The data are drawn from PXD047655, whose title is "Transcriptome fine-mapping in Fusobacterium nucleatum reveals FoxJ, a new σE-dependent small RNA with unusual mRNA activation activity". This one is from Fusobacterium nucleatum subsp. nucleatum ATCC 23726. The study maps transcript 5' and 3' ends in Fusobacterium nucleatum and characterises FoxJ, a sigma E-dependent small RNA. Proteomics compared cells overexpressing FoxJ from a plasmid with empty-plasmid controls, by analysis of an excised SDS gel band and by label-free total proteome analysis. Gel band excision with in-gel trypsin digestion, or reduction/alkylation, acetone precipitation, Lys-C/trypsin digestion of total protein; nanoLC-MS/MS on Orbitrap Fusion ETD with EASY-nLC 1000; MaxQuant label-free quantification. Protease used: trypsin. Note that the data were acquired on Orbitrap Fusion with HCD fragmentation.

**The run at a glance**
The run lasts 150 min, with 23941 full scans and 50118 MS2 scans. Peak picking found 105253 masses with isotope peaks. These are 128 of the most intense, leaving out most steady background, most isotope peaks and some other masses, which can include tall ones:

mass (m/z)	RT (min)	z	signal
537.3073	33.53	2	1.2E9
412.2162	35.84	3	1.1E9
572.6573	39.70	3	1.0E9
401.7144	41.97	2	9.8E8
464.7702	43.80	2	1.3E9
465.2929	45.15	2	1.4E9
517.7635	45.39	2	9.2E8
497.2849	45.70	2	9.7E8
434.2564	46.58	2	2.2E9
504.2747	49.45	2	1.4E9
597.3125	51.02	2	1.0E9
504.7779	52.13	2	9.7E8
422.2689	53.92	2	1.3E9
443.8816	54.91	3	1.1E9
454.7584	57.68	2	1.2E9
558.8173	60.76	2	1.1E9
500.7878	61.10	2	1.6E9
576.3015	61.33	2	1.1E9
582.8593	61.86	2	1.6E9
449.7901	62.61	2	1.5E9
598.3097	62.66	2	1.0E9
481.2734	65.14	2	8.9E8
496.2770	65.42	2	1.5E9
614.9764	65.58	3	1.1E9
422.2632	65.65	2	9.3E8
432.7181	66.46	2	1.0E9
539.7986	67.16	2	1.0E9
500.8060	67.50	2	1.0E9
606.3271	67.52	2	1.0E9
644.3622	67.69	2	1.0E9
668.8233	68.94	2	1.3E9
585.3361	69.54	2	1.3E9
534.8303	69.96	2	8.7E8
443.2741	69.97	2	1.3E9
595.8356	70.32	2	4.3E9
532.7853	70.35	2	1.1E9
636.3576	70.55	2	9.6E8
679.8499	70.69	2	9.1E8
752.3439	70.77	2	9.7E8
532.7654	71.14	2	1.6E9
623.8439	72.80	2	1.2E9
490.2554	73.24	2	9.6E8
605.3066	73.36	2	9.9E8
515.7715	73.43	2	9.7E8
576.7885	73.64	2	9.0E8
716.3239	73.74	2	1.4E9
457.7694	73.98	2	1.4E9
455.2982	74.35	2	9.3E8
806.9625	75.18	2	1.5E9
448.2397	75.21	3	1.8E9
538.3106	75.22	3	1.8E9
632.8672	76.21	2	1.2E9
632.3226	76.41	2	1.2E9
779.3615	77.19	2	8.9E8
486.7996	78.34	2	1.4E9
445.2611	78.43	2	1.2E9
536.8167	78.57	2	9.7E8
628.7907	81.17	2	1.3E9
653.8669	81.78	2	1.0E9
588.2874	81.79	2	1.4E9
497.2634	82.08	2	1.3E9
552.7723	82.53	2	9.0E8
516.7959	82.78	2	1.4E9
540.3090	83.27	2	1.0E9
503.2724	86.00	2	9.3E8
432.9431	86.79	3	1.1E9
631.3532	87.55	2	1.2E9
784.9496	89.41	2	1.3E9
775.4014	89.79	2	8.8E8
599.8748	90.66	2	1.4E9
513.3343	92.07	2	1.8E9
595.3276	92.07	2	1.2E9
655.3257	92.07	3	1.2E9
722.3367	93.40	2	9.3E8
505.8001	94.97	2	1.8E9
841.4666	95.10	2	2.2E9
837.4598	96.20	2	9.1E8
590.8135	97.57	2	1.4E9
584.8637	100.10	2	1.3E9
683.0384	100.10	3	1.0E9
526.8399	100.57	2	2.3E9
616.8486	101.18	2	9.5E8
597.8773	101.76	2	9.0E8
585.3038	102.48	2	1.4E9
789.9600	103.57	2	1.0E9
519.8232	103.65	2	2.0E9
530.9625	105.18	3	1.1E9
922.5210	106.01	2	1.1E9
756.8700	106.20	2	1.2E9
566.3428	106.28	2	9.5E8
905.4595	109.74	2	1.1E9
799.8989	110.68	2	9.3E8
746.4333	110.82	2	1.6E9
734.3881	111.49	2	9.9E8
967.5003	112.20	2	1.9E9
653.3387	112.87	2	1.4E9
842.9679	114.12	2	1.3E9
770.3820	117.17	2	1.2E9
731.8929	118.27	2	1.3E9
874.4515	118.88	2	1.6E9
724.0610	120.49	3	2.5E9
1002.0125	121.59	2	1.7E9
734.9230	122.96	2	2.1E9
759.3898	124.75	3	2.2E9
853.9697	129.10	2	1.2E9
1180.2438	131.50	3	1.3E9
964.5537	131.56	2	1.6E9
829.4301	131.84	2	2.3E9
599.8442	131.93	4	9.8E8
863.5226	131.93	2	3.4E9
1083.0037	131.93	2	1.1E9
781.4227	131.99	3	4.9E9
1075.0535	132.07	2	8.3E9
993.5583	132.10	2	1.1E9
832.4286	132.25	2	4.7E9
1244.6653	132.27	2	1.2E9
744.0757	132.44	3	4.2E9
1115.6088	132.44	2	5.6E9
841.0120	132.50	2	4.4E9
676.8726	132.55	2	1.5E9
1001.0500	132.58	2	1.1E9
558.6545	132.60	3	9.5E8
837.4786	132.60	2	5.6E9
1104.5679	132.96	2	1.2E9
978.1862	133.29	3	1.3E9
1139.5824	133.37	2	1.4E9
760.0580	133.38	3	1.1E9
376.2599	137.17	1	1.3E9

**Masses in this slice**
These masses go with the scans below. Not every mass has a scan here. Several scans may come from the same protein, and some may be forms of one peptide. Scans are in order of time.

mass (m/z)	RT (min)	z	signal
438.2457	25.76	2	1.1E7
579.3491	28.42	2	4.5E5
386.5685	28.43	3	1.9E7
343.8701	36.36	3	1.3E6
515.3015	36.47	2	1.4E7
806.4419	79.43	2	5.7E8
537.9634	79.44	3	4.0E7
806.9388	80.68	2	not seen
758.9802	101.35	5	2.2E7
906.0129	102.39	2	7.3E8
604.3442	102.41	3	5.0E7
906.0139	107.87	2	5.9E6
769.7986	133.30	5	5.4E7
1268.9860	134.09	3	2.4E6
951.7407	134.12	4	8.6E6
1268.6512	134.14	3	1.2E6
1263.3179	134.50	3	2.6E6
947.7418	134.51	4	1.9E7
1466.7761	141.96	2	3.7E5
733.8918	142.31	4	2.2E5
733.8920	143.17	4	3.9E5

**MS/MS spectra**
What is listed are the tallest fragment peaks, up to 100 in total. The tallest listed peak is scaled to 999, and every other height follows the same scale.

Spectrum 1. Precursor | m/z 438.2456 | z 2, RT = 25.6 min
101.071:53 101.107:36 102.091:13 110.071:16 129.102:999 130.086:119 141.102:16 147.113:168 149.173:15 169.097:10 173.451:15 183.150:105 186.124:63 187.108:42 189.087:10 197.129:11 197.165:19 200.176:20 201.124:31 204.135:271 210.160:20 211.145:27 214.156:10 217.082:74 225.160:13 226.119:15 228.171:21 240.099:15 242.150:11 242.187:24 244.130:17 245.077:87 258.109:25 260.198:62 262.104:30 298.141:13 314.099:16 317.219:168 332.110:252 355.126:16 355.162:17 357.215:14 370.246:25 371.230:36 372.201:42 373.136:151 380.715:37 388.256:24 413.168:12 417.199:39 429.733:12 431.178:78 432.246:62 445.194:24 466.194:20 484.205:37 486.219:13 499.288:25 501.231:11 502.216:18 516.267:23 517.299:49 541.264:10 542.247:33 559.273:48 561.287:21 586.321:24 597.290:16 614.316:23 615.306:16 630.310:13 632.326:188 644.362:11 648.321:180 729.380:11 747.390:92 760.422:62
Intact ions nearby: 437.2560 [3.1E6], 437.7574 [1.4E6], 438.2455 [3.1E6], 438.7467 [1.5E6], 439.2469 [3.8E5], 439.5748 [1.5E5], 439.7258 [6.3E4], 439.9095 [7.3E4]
What each peak is: 147.113 = y1 +K; 204.135 = y2 +G; 317.219 = y3 +I; 432.246 = y4 +D; 561.287 = y5 +E; 648.321 = y6 +S; 747.390 = y7 +V; 228.171 = b2 +KV; 559.273 = b5 +SED; 729.380 = b7 +IG; 129.102 = y1-18; 130.086 = y1-17; 186.124 = y2-18; 187.108 = y2-17; 630.310 = y6-18; 210.160 = b2-18; 211.145 = b2-17; 541.264 = b5-18; 542.247 = b5-17; 101.107 = a1; 200.176 = a2; 429.733 = precursor-17^2; 314.099 = internal SED-18; 332.110 = internal SED; 431.178 = internal VSED; 445.194 = internal SEDI
What it could be:
1) KVSEDIGK [99%]

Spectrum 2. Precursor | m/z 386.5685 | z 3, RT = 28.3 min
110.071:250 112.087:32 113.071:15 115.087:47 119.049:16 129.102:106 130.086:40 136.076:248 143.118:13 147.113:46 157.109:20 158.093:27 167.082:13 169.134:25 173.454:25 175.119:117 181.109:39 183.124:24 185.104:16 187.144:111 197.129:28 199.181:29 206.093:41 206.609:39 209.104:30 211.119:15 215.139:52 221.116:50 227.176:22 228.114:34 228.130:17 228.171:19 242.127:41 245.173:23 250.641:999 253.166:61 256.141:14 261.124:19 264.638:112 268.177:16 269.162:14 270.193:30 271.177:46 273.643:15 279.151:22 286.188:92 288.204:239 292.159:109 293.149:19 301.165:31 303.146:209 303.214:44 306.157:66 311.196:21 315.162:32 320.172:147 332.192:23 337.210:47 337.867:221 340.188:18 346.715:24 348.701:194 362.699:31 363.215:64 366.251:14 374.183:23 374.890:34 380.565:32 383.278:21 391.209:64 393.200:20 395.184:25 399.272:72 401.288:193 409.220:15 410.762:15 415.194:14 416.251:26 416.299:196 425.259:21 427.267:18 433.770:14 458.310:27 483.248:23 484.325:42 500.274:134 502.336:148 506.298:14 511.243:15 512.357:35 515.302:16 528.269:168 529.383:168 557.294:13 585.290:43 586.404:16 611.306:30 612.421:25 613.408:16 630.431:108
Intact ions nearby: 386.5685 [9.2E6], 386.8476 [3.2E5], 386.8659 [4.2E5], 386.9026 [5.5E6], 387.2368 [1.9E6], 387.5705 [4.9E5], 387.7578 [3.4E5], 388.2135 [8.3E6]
What each peak is: 147.113 = y1 +K; 303.214 = y2 +R; 416.299 = y3 +L; 529.383 = y4 +L; 630.431 = y5 +T; 320.172 = b2 +YR; 391.209 = b3 +A; 528.269 = b4 +H; 264.638 = b4^2; 315.162 = b5^2 +T; 506.298 = b8^2 +LLR; 129.102 = y1-18; 130.086 = y1-17; 286.188 = y2-17; 399.272 = y3-17; 512.357 = y4-17; 612.421 = y5-18; 613.408 = y5-17; 410.762 = y7-18^2; 303.146 = b2-17; 374.183 = b3-17; 511.243 = b4-17; 611.306 = b5-18; 306.157 = b5-18^2; 362.699 = b6-18^2; 363.215 = a3; 500.274 = a4; 380.565 = precursor-18^3; 383.278 = internal LLR; 484.325 = internal TLLR; 110.071 = imm. H; 112.087 = imm. R-17; 136.076 = imm. Y
What it could be:
1) YRAHTLLRK [98%]

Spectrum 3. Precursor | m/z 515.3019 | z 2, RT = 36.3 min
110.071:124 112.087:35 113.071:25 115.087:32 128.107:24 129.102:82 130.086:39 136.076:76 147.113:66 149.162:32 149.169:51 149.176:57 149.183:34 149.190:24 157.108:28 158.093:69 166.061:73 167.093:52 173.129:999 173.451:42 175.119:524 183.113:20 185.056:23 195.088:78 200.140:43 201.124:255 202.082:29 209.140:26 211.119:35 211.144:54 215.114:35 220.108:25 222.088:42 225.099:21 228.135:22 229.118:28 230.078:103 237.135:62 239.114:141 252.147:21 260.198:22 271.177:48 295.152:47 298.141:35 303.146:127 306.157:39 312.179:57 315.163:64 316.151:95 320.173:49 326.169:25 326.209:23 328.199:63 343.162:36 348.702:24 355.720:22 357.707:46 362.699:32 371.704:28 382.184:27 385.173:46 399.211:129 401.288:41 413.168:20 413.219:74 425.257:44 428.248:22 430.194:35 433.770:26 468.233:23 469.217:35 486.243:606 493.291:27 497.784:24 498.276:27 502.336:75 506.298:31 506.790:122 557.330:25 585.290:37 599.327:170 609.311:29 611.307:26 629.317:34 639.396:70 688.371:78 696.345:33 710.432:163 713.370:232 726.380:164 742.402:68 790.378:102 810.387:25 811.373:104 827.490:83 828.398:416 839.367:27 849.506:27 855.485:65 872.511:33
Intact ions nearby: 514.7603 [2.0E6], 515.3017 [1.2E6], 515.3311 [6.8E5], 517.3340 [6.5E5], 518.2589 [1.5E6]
Relative to scan 2, this peptide measures about 128.09 Da lighter. Shared peaks include scan 2's b2 and b5^2. Shifted by that mass: that scan's y2 to 175.119 (y1 here), y4 to 401.288 (y3 here), y5 to 502.336 (y4 here).
What each peak is: 175.119 = y1 +R; 401.288 = y3 +LL; 502.336 = y4 +T; 639.396 = y5 +H; 710.432 = y6 +A; 355.720 = y6^2; 433.770 = y7^2 +R; 320.173 = b2 +YR; 629.317 = b5 +AHT; 315.163 = b5^2; 742.402 = b6 +L; 371.704 = b6^2; 855.485 = b7 +L; 428.248 = b7^2; 157.108 = y1-18; 158.093 = y1-17; 271.177 = y2-17; 849.506 = y7-17; 425.257 = y7-17^2; 303.146 = b2-17; 611.307 = b5-18; 306.157 = b5-18^2; 362.699 = b6-18^2; 827.490 = a7; 506.298 = precursor-18^2; 506.790 = precursor-17^2; 110.071 = imm. H; 112.087 = imm. R-17; 136.076 = imm. Y
What it could be:
1) YRAHTLLR [99%]
Probable second peptide in the scan: SLDNISSHR, 2+, precursor 514.76. Ions: 201.124 = b2; 312.179 = y2; 316.151 = b3; 399.211 = y3; 430.194 = b4; 486.243 = y4; 599.327 = y5; 713.370 = y6; 828.398 = y7

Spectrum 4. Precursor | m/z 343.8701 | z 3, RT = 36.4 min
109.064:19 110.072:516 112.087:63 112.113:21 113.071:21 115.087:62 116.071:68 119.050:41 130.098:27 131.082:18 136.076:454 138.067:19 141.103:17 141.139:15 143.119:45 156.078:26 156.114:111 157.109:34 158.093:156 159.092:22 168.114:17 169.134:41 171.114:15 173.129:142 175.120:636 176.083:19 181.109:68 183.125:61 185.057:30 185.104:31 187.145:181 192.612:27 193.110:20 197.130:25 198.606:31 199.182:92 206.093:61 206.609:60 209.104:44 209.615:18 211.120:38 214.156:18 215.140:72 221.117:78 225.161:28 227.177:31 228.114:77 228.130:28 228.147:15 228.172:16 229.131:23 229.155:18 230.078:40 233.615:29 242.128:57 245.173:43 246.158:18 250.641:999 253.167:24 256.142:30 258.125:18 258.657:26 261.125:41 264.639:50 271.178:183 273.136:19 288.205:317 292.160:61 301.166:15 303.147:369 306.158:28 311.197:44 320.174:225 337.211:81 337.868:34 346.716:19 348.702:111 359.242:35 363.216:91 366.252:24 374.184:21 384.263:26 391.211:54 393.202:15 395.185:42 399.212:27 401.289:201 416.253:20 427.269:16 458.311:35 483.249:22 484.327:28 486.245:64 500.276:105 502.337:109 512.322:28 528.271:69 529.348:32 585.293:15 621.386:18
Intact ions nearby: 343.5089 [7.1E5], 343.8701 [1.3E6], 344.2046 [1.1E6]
Same neutral mass as scan 3, in a different charge state and at about the same time. The peaks in common include that scan's b2, y1, y3 and y4.
What each peak is: 175.120 = y1 +R; 288.205 = y2 +L; 401.289 = y3 +L; 502.337 = y4 +T; 320.174 = b2 +YR; 391.211 = b3 +A; 528.271 = b4 +H; 264.639 = b4^2; 157.109 = y1-18; 158.093 = y1-17; 271.178 = y2-17; 384.263 = y3-17; 484.327 = y4-18; 621.386 = y5-18; 311.197 = y5-18^2; 346.716 = y6-18^2; 303.147 = b2-17; 374.184 = b3-17; 306.158 = b5-18^2; 363.216 = a3; 500.276 = a4; 337.868 = precursor-18^3; 181.109 = internal AH-28; 187.145 = internal TL-28; 197.130 = internal TL-18; 199.182 = internal LL-28; 209.104 = internal AH; 215.140 = internal TL; 227.177 = internal LL; 228.147 = internal RA; 110.072 = imm. H; 112.087 = imm. R-17; 136.076 = imm. Y
What it could be:
1) YRAHTLLR [99%]

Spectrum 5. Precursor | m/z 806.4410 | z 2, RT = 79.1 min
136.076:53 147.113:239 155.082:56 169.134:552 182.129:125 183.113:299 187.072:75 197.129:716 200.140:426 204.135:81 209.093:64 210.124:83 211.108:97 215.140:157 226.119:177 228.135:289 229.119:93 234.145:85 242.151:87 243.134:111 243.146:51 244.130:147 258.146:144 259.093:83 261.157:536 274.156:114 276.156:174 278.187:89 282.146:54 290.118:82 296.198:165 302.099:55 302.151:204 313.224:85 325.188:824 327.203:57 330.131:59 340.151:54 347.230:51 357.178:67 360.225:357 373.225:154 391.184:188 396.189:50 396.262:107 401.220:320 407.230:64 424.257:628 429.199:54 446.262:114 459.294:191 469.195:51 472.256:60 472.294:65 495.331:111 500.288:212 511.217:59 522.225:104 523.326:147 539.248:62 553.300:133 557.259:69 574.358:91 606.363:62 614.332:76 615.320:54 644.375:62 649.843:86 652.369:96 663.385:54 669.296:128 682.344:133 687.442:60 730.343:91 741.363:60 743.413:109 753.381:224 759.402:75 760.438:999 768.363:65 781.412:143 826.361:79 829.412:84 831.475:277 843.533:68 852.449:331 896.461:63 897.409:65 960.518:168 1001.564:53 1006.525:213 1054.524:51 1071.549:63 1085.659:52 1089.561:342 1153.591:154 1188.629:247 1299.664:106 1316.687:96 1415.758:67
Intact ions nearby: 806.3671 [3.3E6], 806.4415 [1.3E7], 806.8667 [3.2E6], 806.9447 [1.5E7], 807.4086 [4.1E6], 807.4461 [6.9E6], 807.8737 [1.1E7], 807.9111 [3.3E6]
What each peak is: 147.113 = y1 +K; 261.157 = y2 +N; 360.225 = y3 +V; 459.294 = y4 +V; 606.363 = y5 +F; 663.385 = y6 +G; 760.438 = y7 +P; 831.475 = y8 +A; 960.518 = y9 +E; 1089.561 = y10 +E; 1188.629 = y11 +V; 1316.687 = y12 +Q; 1415.758 = y13 +V; 197.129 = b2 +VP; 296.198 = b3 +V; 424.257 = b4 +Q; 523.326 = b5 +V; 652.369 = b6 +E; 781.412 = b7 +E; 852.449 = b8 +A; 1006.525 = b10 +PG; 1153.591 = b11 +F; 243.146 = y2-18; 244.130 = y2-17; 743.413 = y7-17; 1071.549 = y10-18; 1299.664 = y12-17; 649.843 = y12-18^2; 278.187 = b3-18; 407.230 = b4-17; 169.134 = a2; 396.262 = a4; 495.331 = a5; 155.082 = internal PG; 200.140 = internal VQ-28; 211.108 = internal VE-18; 226.119 = internal APG; 228.135 = internal VQ; 229.119 = internal VE; 259.093 = internal EE; 302.151 = internal PGF; 325.188 = internal PVQ; 327.203 = internal VQV; 330.131 = internal EEA; 357.178 = internal QVE; 401.220 = internal PGFV; 429.199 = internal VEEA; 500.288 = internal PGFVV; 553.300 = internal PVQVE; 614.332 = internal PGFVVN; 682.344 = internal PVQVEE
What it could be:
1) VPVQVEEAPGFVVNK [98%]

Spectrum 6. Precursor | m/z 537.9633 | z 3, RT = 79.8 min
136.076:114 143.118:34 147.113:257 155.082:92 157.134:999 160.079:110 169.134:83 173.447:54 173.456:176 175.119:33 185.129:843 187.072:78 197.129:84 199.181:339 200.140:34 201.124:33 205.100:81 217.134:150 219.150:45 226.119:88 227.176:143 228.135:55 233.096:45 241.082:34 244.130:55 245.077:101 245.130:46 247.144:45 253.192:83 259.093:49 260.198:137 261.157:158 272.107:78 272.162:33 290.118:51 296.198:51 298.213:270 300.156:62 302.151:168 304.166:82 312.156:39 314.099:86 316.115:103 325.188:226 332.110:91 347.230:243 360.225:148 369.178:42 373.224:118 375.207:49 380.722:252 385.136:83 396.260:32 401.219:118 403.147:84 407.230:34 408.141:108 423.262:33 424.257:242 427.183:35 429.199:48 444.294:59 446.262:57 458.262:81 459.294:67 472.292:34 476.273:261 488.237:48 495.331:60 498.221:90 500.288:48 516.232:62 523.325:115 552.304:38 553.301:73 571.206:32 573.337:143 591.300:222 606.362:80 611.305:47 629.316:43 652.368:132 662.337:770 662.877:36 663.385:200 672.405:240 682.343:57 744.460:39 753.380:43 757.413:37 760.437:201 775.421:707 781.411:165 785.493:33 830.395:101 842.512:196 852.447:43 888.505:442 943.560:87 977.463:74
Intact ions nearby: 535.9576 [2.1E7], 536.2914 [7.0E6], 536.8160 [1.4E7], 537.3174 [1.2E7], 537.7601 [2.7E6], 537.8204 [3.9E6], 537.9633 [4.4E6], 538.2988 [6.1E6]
The same neutral mass as scan 5, at another charge. The peaks in common include that scan's b8, y1, y2, y3, y4, y5, y6 and y7.
What each peak is: 147.113 = y1 +K; 261.157 = y2 +N; 360.225 = y3 +V; 459.294 = y4 +V; 606.362 = y5 +F; 663.385 = y6 +G; 760.437 = y7 +P; 380.722 = y7^2; 197.129 = b2 +VP; 296.198 = b3 +V; 424.257 = b4 +Q; 523.325 = b5 +V; 652.368 = b6 +E; 781.411 = b7 +E; 852.447 = b8 +A; 244.130 = y2-17; 407.230 = b4-17; 169.134 = a2; 396.260 = a4; 495.331 = a5
What it could be:
1) VPVQVEEAPGFVVNK [99%]
Probable second peptide in the scan: ALLLADESLK, 2+, precursor 536.82. Ions: 185.129 = b2; 260.198 = y2; 298.213 = b3; 347.230 = y3; 476.273 = y4; 591.300 = y5; 662.337 = y6; 775.421 = y7; 888.505 = y8

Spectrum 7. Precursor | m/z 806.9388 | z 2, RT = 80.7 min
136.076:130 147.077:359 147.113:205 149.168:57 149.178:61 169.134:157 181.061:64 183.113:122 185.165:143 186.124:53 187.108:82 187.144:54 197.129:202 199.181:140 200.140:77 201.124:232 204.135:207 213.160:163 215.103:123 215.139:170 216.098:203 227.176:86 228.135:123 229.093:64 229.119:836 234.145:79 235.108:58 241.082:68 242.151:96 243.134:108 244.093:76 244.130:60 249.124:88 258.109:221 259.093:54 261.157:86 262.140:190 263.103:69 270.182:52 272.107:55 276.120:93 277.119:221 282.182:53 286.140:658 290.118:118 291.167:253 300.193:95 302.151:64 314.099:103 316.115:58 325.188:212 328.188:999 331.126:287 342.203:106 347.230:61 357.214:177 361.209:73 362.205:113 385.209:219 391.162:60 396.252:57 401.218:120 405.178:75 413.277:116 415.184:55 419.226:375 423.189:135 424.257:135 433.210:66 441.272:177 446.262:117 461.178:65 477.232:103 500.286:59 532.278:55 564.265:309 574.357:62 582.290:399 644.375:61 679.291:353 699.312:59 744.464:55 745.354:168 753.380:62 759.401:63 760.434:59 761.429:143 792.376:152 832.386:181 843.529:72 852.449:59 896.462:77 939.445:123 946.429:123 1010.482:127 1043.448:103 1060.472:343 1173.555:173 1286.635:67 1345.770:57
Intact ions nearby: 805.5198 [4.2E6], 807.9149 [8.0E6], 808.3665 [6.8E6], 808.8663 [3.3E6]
What each peak is: no assignments
What it could be: unassigned

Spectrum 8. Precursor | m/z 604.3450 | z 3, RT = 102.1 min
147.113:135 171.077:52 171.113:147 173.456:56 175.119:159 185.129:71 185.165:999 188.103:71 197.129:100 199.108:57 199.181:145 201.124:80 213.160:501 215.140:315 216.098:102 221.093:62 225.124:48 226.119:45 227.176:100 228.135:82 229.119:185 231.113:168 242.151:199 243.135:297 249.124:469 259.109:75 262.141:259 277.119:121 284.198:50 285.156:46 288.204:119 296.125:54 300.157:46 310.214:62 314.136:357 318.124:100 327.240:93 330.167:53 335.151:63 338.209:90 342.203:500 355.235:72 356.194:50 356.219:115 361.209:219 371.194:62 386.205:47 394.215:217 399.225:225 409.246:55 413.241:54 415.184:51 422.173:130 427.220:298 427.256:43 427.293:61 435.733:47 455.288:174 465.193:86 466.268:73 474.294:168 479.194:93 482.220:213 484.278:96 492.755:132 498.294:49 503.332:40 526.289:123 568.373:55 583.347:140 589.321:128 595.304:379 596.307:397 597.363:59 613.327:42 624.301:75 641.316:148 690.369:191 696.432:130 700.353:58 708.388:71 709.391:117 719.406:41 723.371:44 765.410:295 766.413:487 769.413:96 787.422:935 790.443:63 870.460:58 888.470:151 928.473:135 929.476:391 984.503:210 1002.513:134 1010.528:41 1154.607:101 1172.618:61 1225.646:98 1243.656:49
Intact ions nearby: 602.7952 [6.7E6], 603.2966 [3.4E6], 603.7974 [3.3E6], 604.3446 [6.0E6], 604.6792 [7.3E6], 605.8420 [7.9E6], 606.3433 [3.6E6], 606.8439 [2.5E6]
What each peak is: 147.113 = y1 +K; 262.141 = y2 +D; 361.209 = y3 +V; 474.294 = y4 +I; 589.321 = y5 +D; 690.369 = y6 +T; 787.422 = y7 +P; 394.215 = y7^2; 888.470 = y8 +T; 1002.513 = y9 +N; 1172.618 = y11 +GL; 1243.656 = y12 +A; 213.160 = b2 +LV; 342.203 = b3 +E; 455.288 = b4 +I; 568.373 = b5 +I; 696.432 = b7 +AG; 769.413 = y7-18; 870.460 = y8-18; 435.733 = y8-18^2; 984.503 = y9-18; 492.755 = y9-18^2; 1154.607 = y11-18; 1225.646 = y12-18; 613.327 = y12-18^2; 185.165 = a2; 427.293 = a4; 242.151 = internal IAG; 285.156 = internal GLN; 296.125 = internal PTD-18; 300.157 = internal TPT; 314.136 = internal PTD; 330.167 = internal TDI; 338.209 = internal EII-18; 355.235 = internal IIAG; 356.194 = internal AGLN; 356.219 = internal EII; 386.205 = internal GLNT; 415.184 = internal TPTD; 427.220 = internal PTDI; 427.256 = internal EIIA; 526.289 = internal PTDIV; 641.316 = internal PTDIVD
What it could be:
1) LVEIIAGLNTPTDIVDK [98%]

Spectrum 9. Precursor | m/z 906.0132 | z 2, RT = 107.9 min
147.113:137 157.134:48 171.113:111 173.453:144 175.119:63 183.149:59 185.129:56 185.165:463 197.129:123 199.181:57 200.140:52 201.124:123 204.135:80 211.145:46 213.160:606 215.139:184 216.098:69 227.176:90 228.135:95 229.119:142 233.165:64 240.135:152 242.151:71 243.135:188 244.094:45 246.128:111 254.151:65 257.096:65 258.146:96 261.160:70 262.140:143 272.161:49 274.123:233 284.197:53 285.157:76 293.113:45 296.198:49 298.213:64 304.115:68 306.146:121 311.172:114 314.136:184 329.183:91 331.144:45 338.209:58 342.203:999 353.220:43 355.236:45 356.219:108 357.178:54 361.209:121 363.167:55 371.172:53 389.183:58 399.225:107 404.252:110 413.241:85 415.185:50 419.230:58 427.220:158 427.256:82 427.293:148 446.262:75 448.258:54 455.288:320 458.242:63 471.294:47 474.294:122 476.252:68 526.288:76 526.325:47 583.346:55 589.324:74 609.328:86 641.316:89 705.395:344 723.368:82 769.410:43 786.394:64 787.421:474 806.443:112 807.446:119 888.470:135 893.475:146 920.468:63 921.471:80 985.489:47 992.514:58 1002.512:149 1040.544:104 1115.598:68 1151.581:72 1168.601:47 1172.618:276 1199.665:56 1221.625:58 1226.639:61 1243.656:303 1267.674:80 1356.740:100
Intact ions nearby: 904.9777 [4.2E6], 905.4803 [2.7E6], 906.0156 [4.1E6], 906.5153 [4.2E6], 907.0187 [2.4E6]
Same neutral mass as scan 8, in a different charge state, but 6 min later. Shared peaks include scan 8's y3, y4, y5, y7, y8, y9, y11 and y12.
What each peak is: 147.113 = y1 +K; 262.140 = y2 +D; 361.209 = y3 +V; 474.294 = y4 +I; 589.324 = y5 +D; 787.421 = y7 +PT; 888.470 = y8 +T; 1002.512 = y9 +N; 1115.598 = y10 +L; 1172.618 = y11 +G; 1243.656 = y12 +A; 1356.740 = y13 +I; 213.160 = b2 +LV; 342.203 = b3 +E; 455.288 = b4 +I; 769.410 = y7-18; 985.489 = y9-17; 1226.639 = y12-17; 185.165 = a2; 427.293 = a4; 242.151 = internal IAG; 285.157 = internal GLN; 298.213 = internal IIA; 314.136 = internal PTD; 338.209 = internal EII-18; 355.236 = internal IIAG; 356.219 = internal EII; 415.185 = internal TPTD; 427.220 = internal PTDI; 427.256 = internal EIIA; 526.288 = internal PTDIV; 641.316 = internal PTDIVD
What it could be:
1) LVEIIAGLNTPTDIVDK [98%]
Probable second peptide in the scan: GISAFIVEANTPGFSIGK, 2+, precursor 904.49. Ions: 171.113 = b2; 204.135 = y2; 258.146 = b3; 329.183 = b4; 404.252 = y4; 476.252 = b5; 705.395 = y7; 806.443 = y8

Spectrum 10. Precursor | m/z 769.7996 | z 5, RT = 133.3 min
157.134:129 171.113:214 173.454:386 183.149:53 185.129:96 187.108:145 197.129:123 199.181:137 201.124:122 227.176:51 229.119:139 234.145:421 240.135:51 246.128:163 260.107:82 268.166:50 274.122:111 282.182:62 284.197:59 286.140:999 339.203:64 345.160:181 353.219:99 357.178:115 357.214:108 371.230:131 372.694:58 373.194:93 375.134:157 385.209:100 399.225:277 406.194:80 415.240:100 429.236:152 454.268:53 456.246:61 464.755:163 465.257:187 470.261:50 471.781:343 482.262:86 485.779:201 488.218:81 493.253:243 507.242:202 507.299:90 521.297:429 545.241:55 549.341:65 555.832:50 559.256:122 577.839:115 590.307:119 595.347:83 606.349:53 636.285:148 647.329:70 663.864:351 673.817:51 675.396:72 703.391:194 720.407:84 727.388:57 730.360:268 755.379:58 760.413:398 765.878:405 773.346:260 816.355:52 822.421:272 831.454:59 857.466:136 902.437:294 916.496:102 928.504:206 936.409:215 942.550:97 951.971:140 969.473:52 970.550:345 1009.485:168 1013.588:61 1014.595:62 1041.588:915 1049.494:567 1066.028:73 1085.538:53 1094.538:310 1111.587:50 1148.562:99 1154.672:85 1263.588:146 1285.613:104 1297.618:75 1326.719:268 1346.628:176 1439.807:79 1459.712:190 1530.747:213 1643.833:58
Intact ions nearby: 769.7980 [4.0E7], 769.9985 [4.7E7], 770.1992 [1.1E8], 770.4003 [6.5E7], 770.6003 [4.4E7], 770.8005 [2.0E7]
What each peak is: no assignments
What it could be: unassigned

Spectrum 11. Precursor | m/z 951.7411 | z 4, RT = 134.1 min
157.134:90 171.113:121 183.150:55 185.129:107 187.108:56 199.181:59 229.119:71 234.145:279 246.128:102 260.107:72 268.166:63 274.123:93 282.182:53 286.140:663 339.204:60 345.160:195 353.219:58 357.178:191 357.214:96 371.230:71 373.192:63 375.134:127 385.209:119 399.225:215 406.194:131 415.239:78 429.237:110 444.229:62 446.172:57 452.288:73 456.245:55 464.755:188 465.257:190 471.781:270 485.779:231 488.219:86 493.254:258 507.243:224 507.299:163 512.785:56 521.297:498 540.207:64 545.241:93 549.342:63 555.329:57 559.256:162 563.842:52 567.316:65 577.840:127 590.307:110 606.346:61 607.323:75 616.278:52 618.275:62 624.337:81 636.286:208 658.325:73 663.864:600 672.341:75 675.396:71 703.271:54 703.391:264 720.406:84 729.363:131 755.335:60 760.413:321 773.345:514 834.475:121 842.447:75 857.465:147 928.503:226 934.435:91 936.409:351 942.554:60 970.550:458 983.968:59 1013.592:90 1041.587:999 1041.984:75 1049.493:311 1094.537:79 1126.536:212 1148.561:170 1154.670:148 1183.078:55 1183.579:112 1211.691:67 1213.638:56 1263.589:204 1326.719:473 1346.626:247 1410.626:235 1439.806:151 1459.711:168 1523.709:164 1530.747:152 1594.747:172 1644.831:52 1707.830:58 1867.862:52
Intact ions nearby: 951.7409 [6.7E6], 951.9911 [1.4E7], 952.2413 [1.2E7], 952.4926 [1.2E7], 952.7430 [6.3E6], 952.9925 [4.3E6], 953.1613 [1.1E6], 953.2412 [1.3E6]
What each peak is: 234.145 = y2 +SK; 406.194 = y4 +GD; 507.243 = y5 +T; 636.286 = y6 +E; 773.345 = y7 +H; 936.409 = y8 +Y; 1049.493 = y9 +L; 1148.561 = y10 +V; 1263.589 = y11 +D; 1410.626 = y12 +M[+15.9949]; 1523.709 = y13 +I; 1594.747 = y14 +A; 1707.830 = y15 +L; 1867.862 = y16 +C[+57.0215]; 934.435 = y16^2; 983.968 = y17^2 +V; 1126.536 = y20^2 +GLD; 1183.078 = y21^2 +I; 171.113 = b2 +LG; 493.254 = b5 +ANH; 590.307 = b6 +P; 703.391 = b7 +I; 760.413 = b8 +G; 857.465 = b9 +P; 429.237 = b9^2; 970.550 = b10 +L; 485.779 = b10^2; 1041.587 = b11 +A; 521.297 = b11^2; 1154.670 = b12 +L; 577.840 = b12^2; 1211.691 = b13 +G; 606.346 = b13^2; 1326.719 = b14 +D; 663.864 = b14^2; 1439.806 = b15 +L; 720.406 = b15^2; 618.275 = y6-18; 755.335 = y7-18; 1346.626 = y12-64; 1459.711 = y13-64; 1530.747 = y14-64; 1094.537 = y20-64^2; 512.785 = b11-17^2; 465.257 = a5; 675.396 = a7; 942.554 = a10; 1013.592 = a11; 157.134 = internal LA-28; 185.129 = internal LA; 229.119 = internal DL; 246.128 = internal C[+57.0215]L-28; 260.107 = internal VC[+57.0215]; 268.166 = internal PIG; 274.123 = internal C[+57.0215]L; 282.182 = internal PLA; 286.140 = internal LGD; 339.204 = internal GPLA; 345.160 = internal C[+57.0215]LA; 357.178 = internal ALGD; 373.192 = internal VC[+57.0215]L; 375.134 = internal DVC[+57.0215]; 385.209 = internal GLDV; 399.225 = internal LGDL; 444.229 = internal VC[+57.0215]LA; 452.288 = internal PLALG; 488.219 = internal LDVC[+57.0215]; 549.342 = internal PIGPLA; 567.316 = internal PLALGD; 1183.579 = y21^2 isotope
What it could be:
1) LGANHPIGPLALGDLIGLDVC[+57.0215]LAIM[+15.9949]DVLYHETGDSK [99%]

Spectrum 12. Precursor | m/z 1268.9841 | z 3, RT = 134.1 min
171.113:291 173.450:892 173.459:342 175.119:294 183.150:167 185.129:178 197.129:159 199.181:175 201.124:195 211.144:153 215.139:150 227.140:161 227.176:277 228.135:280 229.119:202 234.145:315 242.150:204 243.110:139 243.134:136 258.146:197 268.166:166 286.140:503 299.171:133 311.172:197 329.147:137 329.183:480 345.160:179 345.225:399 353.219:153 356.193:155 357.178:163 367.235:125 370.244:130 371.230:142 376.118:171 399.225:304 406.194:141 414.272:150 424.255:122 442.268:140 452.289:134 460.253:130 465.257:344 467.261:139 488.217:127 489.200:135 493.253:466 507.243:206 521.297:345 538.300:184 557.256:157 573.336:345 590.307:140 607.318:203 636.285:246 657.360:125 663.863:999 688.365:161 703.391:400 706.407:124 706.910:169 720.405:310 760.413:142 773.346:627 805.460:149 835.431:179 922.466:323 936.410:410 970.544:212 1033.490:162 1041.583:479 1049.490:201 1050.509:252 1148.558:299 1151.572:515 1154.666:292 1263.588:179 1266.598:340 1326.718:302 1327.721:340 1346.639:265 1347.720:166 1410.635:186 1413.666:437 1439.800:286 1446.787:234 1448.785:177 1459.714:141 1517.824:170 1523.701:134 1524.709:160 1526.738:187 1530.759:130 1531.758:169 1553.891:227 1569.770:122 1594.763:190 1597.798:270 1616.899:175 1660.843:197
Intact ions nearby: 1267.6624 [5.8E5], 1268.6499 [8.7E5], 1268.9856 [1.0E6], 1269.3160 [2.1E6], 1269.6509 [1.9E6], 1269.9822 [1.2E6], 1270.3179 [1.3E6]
What each peak is: 234.145 = y2 +SK; 406.194 = y4 +GD; 507.243 = y5 +T; 636.285 = y6 +E; 773.346 = y7 +H; 936.410 = y8 +Y; 1049.490 = y9 +L; 1148.558 = y10 +V; 1263.588 = y11 +D; 1410.635 = y12 +M[+15.9949]; 1523.701 = y13 +I; 171.113 = b2 +LG; 242.150 = b3 +A; 356.193 = b4 +N; 493.253 = b5 +H; 590.307 = b6 +P; 703.391 = b7 +I; 760.413 = b8 +G; 970.544 = b10 +PL; 1041.583 = b11 +A; 521.297 = b11^2; 1154.666 = b12 +L; 1326.718 = b14 +GD; 663.863 = b14^2; 1439.800 = b15 +L; 720.405 = b15^2; 805.460 = b17^2 +IG; 1459.714 = y13-64; 465.257 = a5; 243.110 = internal GAN; 268.166 = internal PIG; 286.140 = internal LGD; 345.160 = internal C[+57.0215]LA; 357.178 = internal ALGD; 399.225 = internal LGDL; 452.289 = internal PLALG; 488.217 = internal LDVC[+57.0215]; 1327.721 = b14 isotope; 1524.709 = y13 isotope
What it could be:
1) LGANHPIGPLALGDLIGLDVC[+57.0215]LAIM[+15.9949]DVLYHETGDSK isolated at M+1 [99%]

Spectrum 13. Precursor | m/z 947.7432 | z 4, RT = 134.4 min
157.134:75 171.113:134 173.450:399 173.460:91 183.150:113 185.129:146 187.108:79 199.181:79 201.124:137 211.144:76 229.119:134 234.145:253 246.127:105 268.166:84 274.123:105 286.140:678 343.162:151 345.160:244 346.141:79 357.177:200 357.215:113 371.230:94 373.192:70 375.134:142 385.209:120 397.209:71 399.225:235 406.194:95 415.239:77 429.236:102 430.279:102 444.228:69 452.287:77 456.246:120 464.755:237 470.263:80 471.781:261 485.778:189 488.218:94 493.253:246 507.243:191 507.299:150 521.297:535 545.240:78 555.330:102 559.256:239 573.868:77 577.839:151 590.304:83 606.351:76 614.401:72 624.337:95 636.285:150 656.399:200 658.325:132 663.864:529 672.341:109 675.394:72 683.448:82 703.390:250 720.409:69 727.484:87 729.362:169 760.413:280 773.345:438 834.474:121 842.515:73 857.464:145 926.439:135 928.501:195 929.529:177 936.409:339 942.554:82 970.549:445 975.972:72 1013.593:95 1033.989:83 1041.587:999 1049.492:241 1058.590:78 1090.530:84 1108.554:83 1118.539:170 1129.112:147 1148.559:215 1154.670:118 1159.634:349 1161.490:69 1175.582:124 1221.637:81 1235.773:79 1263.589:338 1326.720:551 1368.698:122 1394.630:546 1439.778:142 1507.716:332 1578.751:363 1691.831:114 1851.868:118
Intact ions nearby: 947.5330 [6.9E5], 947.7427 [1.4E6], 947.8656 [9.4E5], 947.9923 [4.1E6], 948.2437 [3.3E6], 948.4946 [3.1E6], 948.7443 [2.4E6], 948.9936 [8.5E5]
Compared with scan 11, the neutral mass is about 15.99 Da lighter. Shared peaks include scan 11's y4, y5, y6, y7, y8, y9, y10 and y11. Moved by the same mass: scan 11's y12 to 1394.630, y13 to 1507.716, y14 to 1578.751, y15 to 1691.831, y16 to 1851.868.
What each peak is: 234.145 = y2 +SK; 406.194 = y4 +GD; 507.243 = y5 +T; 636.285 = y6 +E; 773.345 = y7 +H; 936.409 = y8 +Y; 1049.492 = y9 +L; 1148.559 = y10 +V; 1263.589 = y11 +D; 1394.630 = y12 +M; 1507.716 = y13 +I; 1578.751 = y14 +A; 1691.831 = y15 +L; 1851.868 = y16 +C[+57.0215]; 926.439 = y16^2; 975.972 = y17^2 +V; 1118.539 = y20^2 +GLD; 171.113 = b2 +LG; 493.253 = b5 +ANH; 590.304 = b6 +P; 703.390 = b7 +I; 760.413 = b8 +G; 857.464 = b9 +P; 429.236 = b9^2; 970.549 = b10 +L; 485.778 = b10^2; 1041.587 = b11 +A; 521.297 = b11^2; 1154.670 = b12 +L; 577.839 = b12^2; 606.351 = b13^2 +G; 1326.720 = b14 +D; 663.864 = b14^2; 720.409 = b15^2 +L; 675.394 = a7; 942.554 = a10; 1013.593 = a11; 157.134 = internal LA-28; 183.150 = internal PI-28; 185.129 = internal LA; 201.124 = internal DL-28; 211.144 = internal PI; 229.119 = internal DL; 246.127 = internal C[+57.0215]L-28; 268.166 = internal PIG; 274.123 = internal C[+57.0215]L; 286.140 = internal LGD; 345.160 = internal C[+57.0215]LA; 346.141 = internal MDV; 357.177 = internal ALGD; 373.192 = internal VC[+57.0215]L; 375.134 = internal DVC[+57.0215]; 385.209 = internal GLDV; 399.225 = internal LGDL; 444.228 = internal VC[+57.0215]LA; 452.287 = internal PLALG; 488.218 = internal LDVC[+57.0215]
What it could be:
1) LGANHPIGPLALGDLIGLDVC[+57.0215]LAIMDVLYHETGDSK [99%]
Probable second peptide in the scan: KITLNLPILSAAMDTVTESDLAIALAR, 3+, precursor 947.53. Ions: 430.279 = y4; 614.401 = y6; 683.448 = b6; 727.484 = y7; 842.515 = y8; 1058.590 = y10; 1159.634 = y11; 1235.773 = b12

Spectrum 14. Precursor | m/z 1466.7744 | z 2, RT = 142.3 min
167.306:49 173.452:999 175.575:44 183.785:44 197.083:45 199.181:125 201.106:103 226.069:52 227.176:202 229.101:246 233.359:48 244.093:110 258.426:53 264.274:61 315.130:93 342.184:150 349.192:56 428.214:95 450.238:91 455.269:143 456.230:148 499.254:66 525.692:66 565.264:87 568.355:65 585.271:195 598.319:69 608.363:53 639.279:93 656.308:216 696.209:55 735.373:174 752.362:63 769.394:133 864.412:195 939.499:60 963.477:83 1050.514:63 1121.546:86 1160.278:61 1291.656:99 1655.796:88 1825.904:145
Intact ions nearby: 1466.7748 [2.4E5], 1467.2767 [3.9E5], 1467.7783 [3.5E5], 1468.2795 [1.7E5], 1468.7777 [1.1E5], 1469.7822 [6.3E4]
What each peak is: 349.192 = y3 +AMK; 450.238 = y4 +T; 565.264 = y5 +D; 735.373 = y7 +GI; 864.412 = y8 +E; 963.477 = y9 +V; 1050.514 = y10 +S; 1121.546 = y11 +A; 1291.656 = y13 +GI; 227.176 = b2 +IL; 568.355 = b5 +IPM; 199.181 = a2; 315.130 = internal NEA; 342.184 = internal IPM; 428.214 = internal INEA; 455.269 = internal LIPM; 456.230 = internal PMIN; 585.271 = internal PMINE; 656.308 = internal PMINEA
What it could be:
1) ILIPMINEAIGIYAEGIASVEGIDTAMK [90%]

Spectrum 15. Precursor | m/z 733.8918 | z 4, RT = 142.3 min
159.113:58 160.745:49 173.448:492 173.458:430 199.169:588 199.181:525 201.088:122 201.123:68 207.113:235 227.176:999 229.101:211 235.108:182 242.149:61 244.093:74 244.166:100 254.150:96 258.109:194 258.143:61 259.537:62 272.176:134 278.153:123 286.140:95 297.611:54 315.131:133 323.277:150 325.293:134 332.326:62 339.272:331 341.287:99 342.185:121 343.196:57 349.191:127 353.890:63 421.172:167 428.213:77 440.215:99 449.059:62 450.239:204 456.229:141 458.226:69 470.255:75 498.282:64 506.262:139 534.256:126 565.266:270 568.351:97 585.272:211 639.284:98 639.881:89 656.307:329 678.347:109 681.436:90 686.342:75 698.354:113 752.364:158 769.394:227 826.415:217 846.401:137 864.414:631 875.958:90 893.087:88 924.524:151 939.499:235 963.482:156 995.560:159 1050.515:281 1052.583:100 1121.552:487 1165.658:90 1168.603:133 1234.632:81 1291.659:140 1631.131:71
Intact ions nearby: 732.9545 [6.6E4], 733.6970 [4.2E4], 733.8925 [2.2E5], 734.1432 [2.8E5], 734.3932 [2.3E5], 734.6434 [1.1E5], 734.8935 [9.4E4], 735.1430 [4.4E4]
Same neutral mass as scan 14, in a different charge state and at about the same time. The peaks in common include scan 14's y3, y4, y5, y8, y9, y10, y11 and y13.
What each peak is: 278.153 = y2 +MK; 349.191 = y3 +A; 450.239 = y4 +T; 565.266 = y5 +D; 678.347 = y6 +I; 864.414 = y8 +EG; 963.482 = y9 +V; 1050.515 = y10 +S; 1121.552 = y11 +A; 1234.632 = y12 +I; 1291.659 = y13 +G; 227.176 = b2 +IL; 568.351 = b5 +IPM; 681.436 = b6 +I; 924.524 = b8 +NE; 995.560 = b9 +A; 1165.658 = b11 +IG; 846.401 = y8-18; 199.181 = a2; 242.149 = internal AIG; 258.109 = internal AEG; 258.143 = internal ASV; 286.140 = internal VEG; 315.131 = internal NEA; 342.185 = internal IPM; 421.172 = internal YAEG; 428.213 = internal INEA; 456.229 = internal PMIN; 585.272 = internal PMINE; 656.307 = internal PMINEA
What it could be:
1) ILIPMINEAIGIYAEGIASVEGIDTAMK [99%]

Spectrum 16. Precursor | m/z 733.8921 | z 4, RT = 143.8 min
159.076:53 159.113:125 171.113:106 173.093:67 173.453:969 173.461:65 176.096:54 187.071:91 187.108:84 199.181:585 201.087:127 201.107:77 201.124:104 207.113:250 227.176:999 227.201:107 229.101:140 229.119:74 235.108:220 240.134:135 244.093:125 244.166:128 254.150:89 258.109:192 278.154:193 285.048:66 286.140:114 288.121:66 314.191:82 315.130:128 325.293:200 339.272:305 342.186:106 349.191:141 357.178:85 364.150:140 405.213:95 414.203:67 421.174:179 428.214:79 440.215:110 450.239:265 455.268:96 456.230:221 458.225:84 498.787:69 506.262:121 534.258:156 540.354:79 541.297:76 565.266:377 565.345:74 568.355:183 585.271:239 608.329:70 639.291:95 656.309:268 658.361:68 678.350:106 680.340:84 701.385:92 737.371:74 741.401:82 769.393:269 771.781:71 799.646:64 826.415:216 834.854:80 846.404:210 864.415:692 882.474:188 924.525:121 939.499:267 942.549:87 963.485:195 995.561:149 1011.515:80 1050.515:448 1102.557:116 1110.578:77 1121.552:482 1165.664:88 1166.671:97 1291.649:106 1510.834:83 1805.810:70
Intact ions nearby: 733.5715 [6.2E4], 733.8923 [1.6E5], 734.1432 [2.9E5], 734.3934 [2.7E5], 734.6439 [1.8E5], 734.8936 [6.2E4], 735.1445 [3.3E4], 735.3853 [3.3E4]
Same precursor as scan 15, but 2 min later. The peaks in common include scan 15's y4, y5, y6, y8, y9, y10, y11 and y13.
What each peak is: 278.154 = y2 +MK; 349.191 = y3 +A; 450.239 = y4 +T; 565.266 = y5 +D; 678.350 = y6 +I; 864.415 = y8 +EG; 963.485 = y9 +V; 1050.515 = y10 +S; 1121.552 = y11 +A; 1291.649 = y13 +GI; 227.176 = b2 +IL; 568.355 = b5 +IPM; 924.525 = b8 +INE; 995.561 = b9 +A; 1165.664 = b11 +IG; 846.404 = y8-18; 737.371 = y15-18^2; 199.181 = a2; 258.109 = internal AEG; 286.140 = internal VEG; 288.121 = internal DTA; 315.130 = internal NEA; 342.186 = internal IPM; 357.178 = internal INE; 364.150 = internal YAE; 405.213 = internal GIYA; 421.174 = internal YAEG; 428.214 = internal INEA; 455.268 = internal LIPM; 456.230 = internal PMIN; 585.271 = internal PMINE; 656.309 = internal PMINEA; 1166.671 = b11 isotope
What it could be:
1) ILIPMINEAIGIYAEGIASVEGIDTAMK [99%]

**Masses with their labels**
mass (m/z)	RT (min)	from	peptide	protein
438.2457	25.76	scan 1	KVSEDIGK	hbd
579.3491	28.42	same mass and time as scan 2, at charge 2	YRAHTLLRK	hbd
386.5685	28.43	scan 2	YRAHTLLRK	hbd
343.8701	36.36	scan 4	YRAHTLLR	hbd
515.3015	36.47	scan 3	YRAHTLLR	hbd
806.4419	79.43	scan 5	VPVQVEEAPGFVVNK	hbd
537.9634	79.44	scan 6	VPVQVEEAPGFVVNK	hbd
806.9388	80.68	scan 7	unassigned	-
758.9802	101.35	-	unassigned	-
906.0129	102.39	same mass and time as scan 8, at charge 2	LVEIIAGLNTPTDIVDK	hbd
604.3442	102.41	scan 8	LVEIIAGLNTPTDIVDK	hbd
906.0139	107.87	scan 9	LVEIIAGLNTPTDIVDK	hbd
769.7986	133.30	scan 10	unassigned	-
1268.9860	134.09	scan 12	LGANHPIGPLALGDLIGLDVC[+57.0215]LAIM[+15.9949]DVLYHETGDSK isolated at M+1	hbd
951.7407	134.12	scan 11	LGANHPIGPLALGDLIGLDVC[+57.0215]LAIM[+15.9949]DVLYHETGDSK	hbd
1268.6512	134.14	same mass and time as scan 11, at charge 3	LGANHPIGPLALGDLIGLDVC[+57.0215]LAIM[+15.9949]DVLYHETGDSK	hbd
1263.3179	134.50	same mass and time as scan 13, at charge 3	LGANHPIGPLALGDLIGLDVC[+57.0215]LAIMDVLYHETGDSK	hbd
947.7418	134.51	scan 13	LGANHPIGPLALGDLIGLDVC[+57.0215]LAIMDVLYHETGDSK	hbd
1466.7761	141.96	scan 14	ILIPMINEAIGIYAEGIASVEGIDTAMK	hbd
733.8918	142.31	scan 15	ILIPMINEAIGIYAEGIASVEGIDTAMK	hbd
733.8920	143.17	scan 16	ILIPMINEAIGIYAEGIASVEGIDTAMK	hbd

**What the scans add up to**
- Scans 1, 2, 3, 4, 5, 6, 8, 9, 11, 12, 13, 14, 15 and 16: 7 peptides of 3-hydroxyacyl-CoA dehydrogenase, NAD binding domain protein (hbd, D5RAC0). These scans cover residues 145-161 and 164-259 of its 279 residues.